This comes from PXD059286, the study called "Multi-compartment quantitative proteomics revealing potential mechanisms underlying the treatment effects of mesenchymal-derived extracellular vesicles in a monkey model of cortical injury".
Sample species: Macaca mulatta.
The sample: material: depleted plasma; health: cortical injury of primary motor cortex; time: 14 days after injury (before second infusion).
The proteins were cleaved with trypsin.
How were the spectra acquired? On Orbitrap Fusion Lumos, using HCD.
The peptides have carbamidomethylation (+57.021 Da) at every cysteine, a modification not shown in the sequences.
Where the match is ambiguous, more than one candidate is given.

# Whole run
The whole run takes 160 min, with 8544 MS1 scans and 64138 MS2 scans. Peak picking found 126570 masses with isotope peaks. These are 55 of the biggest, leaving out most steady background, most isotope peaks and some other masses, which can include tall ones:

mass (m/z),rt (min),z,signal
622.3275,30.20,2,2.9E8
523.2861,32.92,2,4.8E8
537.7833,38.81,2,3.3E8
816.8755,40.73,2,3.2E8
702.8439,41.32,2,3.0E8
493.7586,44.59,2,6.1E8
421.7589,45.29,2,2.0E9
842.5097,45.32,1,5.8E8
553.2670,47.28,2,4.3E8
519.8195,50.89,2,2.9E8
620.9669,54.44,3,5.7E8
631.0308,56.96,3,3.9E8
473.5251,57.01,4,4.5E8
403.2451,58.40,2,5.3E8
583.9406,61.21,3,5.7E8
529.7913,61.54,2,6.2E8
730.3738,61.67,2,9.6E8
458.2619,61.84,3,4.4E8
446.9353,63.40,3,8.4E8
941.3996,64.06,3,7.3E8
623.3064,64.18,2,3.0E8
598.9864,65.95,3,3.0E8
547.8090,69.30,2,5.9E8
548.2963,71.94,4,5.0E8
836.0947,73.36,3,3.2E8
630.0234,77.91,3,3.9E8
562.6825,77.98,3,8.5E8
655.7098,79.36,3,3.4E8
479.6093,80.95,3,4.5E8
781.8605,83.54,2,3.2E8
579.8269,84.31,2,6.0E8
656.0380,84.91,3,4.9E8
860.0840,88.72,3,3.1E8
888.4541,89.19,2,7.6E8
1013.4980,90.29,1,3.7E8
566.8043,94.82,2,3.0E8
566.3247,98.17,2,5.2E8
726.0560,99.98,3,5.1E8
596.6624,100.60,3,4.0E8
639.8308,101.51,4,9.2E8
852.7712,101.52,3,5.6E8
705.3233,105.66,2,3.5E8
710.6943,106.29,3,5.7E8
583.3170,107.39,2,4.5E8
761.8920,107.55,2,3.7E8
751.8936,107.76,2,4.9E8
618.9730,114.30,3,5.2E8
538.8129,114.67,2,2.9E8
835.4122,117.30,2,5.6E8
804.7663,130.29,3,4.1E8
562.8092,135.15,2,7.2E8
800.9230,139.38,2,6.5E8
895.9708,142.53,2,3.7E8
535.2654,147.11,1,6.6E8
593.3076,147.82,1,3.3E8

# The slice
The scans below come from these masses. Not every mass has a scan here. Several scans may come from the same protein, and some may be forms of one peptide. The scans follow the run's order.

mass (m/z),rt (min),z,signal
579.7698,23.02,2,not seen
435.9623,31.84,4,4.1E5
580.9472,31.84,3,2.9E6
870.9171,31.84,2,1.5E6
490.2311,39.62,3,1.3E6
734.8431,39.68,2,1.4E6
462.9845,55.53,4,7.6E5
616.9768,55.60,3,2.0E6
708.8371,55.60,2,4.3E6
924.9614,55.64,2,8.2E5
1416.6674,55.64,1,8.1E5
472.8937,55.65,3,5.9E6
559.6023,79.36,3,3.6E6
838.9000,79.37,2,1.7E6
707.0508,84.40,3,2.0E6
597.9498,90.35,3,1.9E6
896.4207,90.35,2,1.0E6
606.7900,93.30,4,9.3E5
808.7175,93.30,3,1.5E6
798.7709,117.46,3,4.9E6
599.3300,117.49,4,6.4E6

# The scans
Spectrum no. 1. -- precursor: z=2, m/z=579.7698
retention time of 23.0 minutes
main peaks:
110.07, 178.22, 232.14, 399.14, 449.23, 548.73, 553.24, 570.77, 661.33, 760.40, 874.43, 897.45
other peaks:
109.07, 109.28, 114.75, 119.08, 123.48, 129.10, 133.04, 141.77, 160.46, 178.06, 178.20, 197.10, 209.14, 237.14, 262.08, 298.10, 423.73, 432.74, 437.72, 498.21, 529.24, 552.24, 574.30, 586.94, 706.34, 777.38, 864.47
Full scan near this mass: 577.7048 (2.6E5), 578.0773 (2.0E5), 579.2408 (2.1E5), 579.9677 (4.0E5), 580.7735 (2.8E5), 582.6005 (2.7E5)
Best candidate: TCHVSNLN(+0.98)GR [98%]
Fragment matches:
110.07 imm H
133.04 imm C(cam)
209.14 internal-HV-CO
232.14 y2
237.14 internal-HV
262.08 b2
298.10 internal-CH
399.14 b3
449.23 y8^2
498.21 b4
529.24 y9^2
570.77 precursor-H2O^2
574.30 y5
661.33 y6
760.40 y7
897.45 y8

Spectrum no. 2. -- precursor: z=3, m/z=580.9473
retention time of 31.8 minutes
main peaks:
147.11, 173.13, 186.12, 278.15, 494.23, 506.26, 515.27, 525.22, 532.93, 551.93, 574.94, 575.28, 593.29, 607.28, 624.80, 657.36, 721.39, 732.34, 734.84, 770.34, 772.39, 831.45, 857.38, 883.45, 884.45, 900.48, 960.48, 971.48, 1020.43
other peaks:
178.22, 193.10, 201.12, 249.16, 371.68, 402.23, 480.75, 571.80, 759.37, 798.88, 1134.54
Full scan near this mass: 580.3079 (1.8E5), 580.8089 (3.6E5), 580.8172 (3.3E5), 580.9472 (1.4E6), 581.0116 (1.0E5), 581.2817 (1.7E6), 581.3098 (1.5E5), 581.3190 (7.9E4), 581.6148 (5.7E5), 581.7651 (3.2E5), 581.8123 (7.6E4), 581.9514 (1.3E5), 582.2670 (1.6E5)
Best candidate: SGKGYNYSYKVSEMK [99%]
Fragment matches:
147.11 y1
186.12 internal-GK
278.15 y2
494.23 y4
532.93 y13^3
551.93 y14^3
574.94 precursor-H2O^3
575.28 precursor-H2O^3 13C
593.29 y5
607.28 b6
624.80 y10^2
721.39 y6
732.34 b13^2
734.84 y12^2
770.34 b7
798.88 y13^2
857.38 b8
884.45 y7
971.48 y8
1020.43 b9
1134.54 y9
Looks chimeric with: SLECLRPGTK/2 at m/z 580.81, with b2 201.12, y4 402.23, b6 759.37, y7 831.45, y8 960.48

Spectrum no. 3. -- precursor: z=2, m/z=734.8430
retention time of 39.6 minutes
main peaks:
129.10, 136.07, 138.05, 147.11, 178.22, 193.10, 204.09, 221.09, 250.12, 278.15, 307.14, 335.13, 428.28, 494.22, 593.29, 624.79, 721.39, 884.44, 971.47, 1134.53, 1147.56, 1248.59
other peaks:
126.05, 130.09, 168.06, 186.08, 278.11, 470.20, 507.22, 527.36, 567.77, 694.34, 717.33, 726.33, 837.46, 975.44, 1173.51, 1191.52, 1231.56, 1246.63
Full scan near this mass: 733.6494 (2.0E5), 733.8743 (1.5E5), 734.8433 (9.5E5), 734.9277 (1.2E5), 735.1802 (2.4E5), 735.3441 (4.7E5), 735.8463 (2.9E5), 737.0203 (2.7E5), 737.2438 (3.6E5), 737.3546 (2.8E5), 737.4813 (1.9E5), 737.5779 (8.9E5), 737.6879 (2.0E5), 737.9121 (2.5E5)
Relative to scan 2, this peptide measures about 272.15 Da lighter. Recurring here: scan 2's y2, y4, y5, y6, y7, y8, y9 and y10^2. Moved by the same mass: that scan's b6 to 335.13 (b3 here).
Best candidate: GYNYSYKVSEMK [99%]
Fragment matches:
129.10 y1-H2O
130.09 y1-NH3
136.07 imm Y
147.11 y1
193.10 a2
221.09 b2
250.12 internal-YN-CO
278.11 internal-YN
278.15 y2
307.14 a3
335.13 b3
494.22 y4
567.77 y9^2
593.29 y5
624.79 y10^2
721.39 y6
726.33 precursor-NH3^2
884.44 y7
971.47 y8
975.44 b8
1134.53 y9
1173.51 b10-H2O
1191.52 b10
1231.56 y10-NH3
1248.59 y10

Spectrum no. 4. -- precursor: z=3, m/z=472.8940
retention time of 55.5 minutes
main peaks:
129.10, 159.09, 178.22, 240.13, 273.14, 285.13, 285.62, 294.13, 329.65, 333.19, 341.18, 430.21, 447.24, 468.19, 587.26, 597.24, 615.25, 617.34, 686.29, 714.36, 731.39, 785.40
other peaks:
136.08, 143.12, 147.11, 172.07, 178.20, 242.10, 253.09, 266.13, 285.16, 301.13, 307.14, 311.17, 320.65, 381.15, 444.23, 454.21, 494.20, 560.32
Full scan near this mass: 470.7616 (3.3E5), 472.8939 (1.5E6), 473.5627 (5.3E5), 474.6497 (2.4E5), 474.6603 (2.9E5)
Best candidate: GAHDSFANGINWK [99%]
Fragment matches:
129.10 y1-H2O
147.11 y1
159.09 imm W
172.07 internal-NG
253.09 internal-HD
266.13 b3
273.14 internal-NW-CO
285.16 internal-NGI
301.13 internal-NW
333.19 y2
381.15 b4
430.21 y3-NH3
447.24 y3
468.19 b5
560.32 y4
587.26 a6
597.24 b6-H2O
615.25 b6
617.34 y5
686.29 b7
714.36 y6-NH3
731.39 y6
785.40 y7-NH3

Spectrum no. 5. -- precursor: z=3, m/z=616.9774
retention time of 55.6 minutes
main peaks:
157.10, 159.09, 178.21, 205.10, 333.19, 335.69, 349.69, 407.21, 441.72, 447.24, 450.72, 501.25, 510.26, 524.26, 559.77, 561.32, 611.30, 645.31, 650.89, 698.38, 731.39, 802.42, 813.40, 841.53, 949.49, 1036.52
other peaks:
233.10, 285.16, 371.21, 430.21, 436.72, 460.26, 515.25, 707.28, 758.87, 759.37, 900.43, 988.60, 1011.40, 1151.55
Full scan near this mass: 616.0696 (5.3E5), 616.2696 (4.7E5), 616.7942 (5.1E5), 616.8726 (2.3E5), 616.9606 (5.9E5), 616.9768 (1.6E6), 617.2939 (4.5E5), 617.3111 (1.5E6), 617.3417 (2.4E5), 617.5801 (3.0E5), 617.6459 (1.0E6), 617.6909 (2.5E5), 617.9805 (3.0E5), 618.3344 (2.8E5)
Relative to scan 4, this peptide measures about 432.25 Da heavier. Shared peaks include scan 4's y2, y3 and y6. Shifted by that mass: that scan's b3 to 698.38 (b6 here), b4 to 813.40 (b7 here), b5 to 900.43 (b8 here).
Best candidate: YLRGAHDSFANGINWK [99%]
Fragment matches:
159.09 imm W
285.16 internal-NGI
333.19 y2
349.69 b6^2
407.21 b7^2
430.21 y3-NH3
441.72 b8-H2O^2
447.24 y3
450.72 b8^2
515.25 b9-H2O^2
524.26 b9^2
559.77 b10^2
561.32 b5
611.30 precursor-NH3^3
645.31 b12^2
698.38 b6
731.39 y6
758.87 b14^2
759.37 b14^2 13C
802.42 y7
813.40 b7
900.43 b8
949.49 y8
1036.52 y9
1151.55 y10

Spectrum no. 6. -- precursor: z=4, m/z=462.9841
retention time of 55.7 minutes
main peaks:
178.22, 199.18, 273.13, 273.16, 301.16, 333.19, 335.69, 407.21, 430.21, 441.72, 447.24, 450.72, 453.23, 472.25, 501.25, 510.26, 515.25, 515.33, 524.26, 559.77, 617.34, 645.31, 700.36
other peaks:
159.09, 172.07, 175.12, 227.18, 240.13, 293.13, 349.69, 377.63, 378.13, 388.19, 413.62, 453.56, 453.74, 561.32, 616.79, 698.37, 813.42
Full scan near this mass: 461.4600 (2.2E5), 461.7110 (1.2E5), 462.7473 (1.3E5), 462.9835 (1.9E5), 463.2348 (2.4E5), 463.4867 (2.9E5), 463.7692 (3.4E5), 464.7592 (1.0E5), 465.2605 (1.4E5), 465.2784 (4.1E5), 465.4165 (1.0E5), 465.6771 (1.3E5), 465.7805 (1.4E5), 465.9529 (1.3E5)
Same neutral mass as scan 5, in a different charge state and at about the same time. The peaks in common include that scan's b6^2, b7^2, b8^2, b9^2, b10^2, b12^2, y2 and y3.
Best candidate: YLRGAHDSFANGINWK [99%]
Fragment matches:
159.09 imm W
172.07 internal-NG
333.19 y2
349.69 b6^2
407.21 b7^2
430.21 y11^3
441.72 b8-H2O^2
447.24 y3
450.72 b8^2
515.25 b9-H2O^2
524.26 b9^2
559.77 b10^2
561.32 b5
616.79 b11^2
617.34 y5
645.31 b12^2
698.37 b6

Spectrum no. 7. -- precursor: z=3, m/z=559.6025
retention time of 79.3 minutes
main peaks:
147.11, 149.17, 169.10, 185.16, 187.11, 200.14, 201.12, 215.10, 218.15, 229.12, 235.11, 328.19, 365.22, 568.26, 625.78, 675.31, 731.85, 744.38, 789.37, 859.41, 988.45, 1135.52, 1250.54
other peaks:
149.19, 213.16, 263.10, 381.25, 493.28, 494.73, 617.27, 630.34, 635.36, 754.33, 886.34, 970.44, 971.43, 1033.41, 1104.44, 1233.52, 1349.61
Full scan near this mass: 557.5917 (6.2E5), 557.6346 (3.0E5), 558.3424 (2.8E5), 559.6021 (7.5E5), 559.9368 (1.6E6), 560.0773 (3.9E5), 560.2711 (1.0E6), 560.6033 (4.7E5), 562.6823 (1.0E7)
Best candidate: VDLVDFEDNHQFAK [99%]
Fragment matches:
147.11 y1
185.16 internal-LV-CO
187.11 a2
200.14 y2-H2O
201.12 y2-NH3
213.16 internal-LV
215.10 b2
218.15 y2
229.12 internal-DL
235.11 internal-DF-CO
263.10 internal-DF
328.19 b3
365.22 y3
493.28 y4
494.73 y8^2
568.26 y9^2
617.27 y10-NH3^2
625.78 y10^2
630.34 y5
675.31 y11^2
731.85 y12^2
744.38 y6
789.37 y13^2
859.41 y7
970.44 y8-H2O
971.43 y8-NH3
988.45 y8
1135.52 y9
1233.52 y10-NH3
1250.54 y10
1349.61 y11

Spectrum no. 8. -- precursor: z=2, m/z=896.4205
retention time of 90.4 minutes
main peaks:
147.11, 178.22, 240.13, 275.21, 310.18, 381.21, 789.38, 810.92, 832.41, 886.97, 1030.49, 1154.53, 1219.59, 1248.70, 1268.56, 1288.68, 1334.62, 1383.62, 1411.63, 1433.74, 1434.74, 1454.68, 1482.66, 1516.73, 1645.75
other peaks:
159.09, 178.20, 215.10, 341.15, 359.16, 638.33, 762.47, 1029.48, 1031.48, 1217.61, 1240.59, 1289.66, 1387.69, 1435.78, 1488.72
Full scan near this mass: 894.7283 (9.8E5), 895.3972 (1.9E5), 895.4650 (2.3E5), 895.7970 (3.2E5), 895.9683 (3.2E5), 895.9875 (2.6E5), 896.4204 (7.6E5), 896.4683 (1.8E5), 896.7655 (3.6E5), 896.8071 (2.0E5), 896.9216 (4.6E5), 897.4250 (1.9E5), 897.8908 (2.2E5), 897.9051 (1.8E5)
Best candidate: VDGSVDFYRDWAAYK [99%]
Fragment matches:
147.11 y1
159.09 imm W
215.10 b2
310.18 y2
341.15 b4-H2O
359.16 b4
381.21 y3
638.33 y5
789.38 y13^2
1219.59 y9
1334.62 y10
1411.63 b12
1454.68 a13
1482.66 b13

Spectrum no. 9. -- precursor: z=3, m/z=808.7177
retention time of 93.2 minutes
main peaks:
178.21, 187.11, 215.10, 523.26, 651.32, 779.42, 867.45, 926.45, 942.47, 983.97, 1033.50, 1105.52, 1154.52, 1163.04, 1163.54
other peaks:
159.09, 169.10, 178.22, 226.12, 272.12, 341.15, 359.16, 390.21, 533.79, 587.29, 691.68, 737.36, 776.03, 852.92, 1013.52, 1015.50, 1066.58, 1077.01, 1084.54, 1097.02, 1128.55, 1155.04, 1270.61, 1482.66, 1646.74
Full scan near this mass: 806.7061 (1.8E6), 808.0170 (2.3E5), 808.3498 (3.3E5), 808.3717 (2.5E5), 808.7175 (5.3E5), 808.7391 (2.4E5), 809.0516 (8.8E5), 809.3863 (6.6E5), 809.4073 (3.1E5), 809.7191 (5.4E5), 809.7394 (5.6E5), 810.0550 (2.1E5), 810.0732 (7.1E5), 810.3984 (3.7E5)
Relative to scan 8, this peptide measures about 632.30 Da heavier. Shared peaks include that scan's b2, b4 and b13. Shifted by that mass, divided by the ion's charge: that scan's y1 to 779.42 (y7 here), y2 to 942.47 (y8 here), y3 to 1013.52 (y9 here), y13^2 to 1105.52 (y19^2 here).
Best candidate: VDGSVDFYRDWAAYKQGFGSR [99%]
Fragment matches:
159.09 imm W
187.11 a2
215.10 b2
272.12 b3
341.15 b4-H2O
359.16 b4
390.21 y7^2
523.26 y5
651.32 y6
737.36 y19^3
779.42 y7
852.92 y14^2
926.45 y15^2
942.47 y8
983.97 y16^2
1013.52 y9
1033.50 y17^2
1077.01 y18^2
1084.54 y10
1097.02 y19-NH3^2
1105.52 y19^2
1154.52 b10
1163.04 y20^2
1163.54 y20^2 13C
1482.66 b13

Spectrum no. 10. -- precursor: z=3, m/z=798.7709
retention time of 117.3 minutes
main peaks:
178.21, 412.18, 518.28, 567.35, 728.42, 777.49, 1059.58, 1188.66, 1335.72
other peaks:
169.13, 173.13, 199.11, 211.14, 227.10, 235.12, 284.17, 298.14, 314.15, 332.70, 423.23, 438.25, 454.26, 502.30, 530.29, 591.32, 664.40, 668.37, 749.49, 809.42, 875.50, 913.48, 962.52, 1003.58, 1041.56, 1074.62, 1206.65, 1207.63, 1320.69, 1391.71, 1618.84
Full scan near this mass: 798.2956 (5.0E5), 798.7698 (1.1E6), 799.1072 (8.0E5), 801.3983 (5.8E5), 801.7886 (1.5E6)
Best candidate: YSKNVIMEELIAKFLPEELK [85%]; or YSKNVIMEELIAKFPLEELK [5%]
Fragment matches for the first candidate:
438.25 y7^2
502.30 y8^2
518.28 y4
728.42 y6
875.50 y7
1003.58 y8
1074.62 y9
1320.69 b11
1391.71 b12

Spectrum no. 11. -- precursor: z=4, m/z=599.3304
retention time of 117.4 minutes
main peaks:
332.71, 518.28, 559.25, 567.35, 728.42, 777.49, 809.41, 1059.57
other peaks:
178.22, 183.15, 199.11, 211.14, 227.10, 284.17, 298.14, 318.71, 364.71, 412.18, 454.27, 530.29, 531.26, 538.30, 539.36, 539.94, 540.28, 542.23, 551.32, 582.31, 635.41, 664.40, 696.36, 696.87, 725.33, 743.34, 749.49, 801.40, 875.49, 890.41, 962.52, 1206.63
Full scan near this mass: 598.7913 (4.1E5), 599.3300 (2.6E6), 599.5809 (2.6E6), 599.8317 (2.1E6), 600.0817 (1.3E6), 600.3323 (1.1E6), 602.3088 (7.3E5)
The same neutral mass as scan 10, in a different charge state and at about the same time. Shared peaks include scan 10's y4, y6 and y7.
Best candidate: YSKNVIMEELIAKFLPEELK [60%]
Fragment matches:
364.71 y6^2
518.28 y4
696.36 b12^2
696.87 b12^2 13C
728.42 y6
875.49 y7

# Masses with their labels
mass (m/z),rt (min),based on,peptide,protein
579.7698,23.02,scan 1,TCHVSNLN(+0.98)GR,Ficolin 2 (A0A5F8AQE9)
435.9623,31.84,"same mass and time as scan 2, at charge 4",SGKGYNYSYKVSEMK,Ficolin 2 (A0A5F8AQE9)
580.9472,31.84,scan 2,SGKGYNYSYKVSEMK,Ficolin 2 (A0A5F8AQE9)
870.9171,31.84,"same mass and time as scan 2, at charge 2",SGKGYNYSYKVSEMK,Ficolin 2 (A0A5F8AQE9)
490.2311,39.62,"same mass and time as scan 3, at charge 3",GYNYSYKVSEMK,Ficolin 2 (A0A5F8AQE9)
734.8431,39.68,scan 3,GYNYSYKVSEMK,Ficolin 2 (A0A5F8AQE9)
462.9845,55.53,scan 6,YLRGAHDSFANGINWK,Ficolin 2 (A0A5F8AQE9)
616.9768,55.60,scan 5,YLRGAHDSFANGINWK,Ficolin 2 (A0A5F8AQE9)
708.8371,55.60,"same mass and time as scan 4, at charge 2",GAHDSFANGINWK,Ficolin 2 (A0A5F8AQE9)
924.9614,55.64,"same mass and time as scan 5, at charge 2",YLRGAHDSFANGINWK,Ficolin 2 (A0A5F8AQE9)
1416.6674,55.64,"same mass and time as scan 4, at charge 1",GAHDSFANGINWK,Ficolin 2 (A0A5F8AQE9)
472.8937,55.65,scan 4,GAHDSFANGINWK,Ficolin 2 (A0A5F8AQE9)
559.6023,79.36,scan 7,VDLVDFEDNHQFAK,Ficolin 2 (A0A5F8AQE9)
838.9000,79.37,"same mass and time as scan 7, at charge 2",VDLVDFEDNHQFAK,Ficolin 2 (A0A5F8AQE9)
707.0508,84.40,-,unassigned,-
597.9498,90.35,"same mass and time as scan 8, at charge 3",VDGSVDFYRDWAAYK,Ficolin 2 (A0A5F8AQE9)
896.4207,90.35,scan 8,VDGSVDFYRDWAAYK,Ficolin 2 (A0A5F8AQE9)
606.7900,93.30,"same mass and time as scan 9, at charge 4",VDGSVDFYRDWAAYKQGFGSR,Ficolin 2 (A0A5F8AQE9)
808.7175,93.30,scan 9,VDGSVDFYRDWAAYKQGFGSR,Ficolin 2 (A0A5F8AQE9)
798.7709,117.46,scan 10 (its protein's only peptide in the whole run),YSKNVIMEELIAKFLPEELK,LONRF3 (rests on one peptide)
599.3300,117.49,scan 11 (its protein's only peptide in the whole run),YSKNVIMEELIAKFLPEELK (uncertain),"LONRF3, if the peptide is right (rests on one peptide)"

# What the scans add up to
- Scans 1, 2, 3, 4, 5, 6, 7, 8 and 9: 8 peptides of Ficolin 2 (LOC100427524, A0A5F8AQE9). These scans cover residues 173-193, 217-230 and 293-333 of its 337 residues.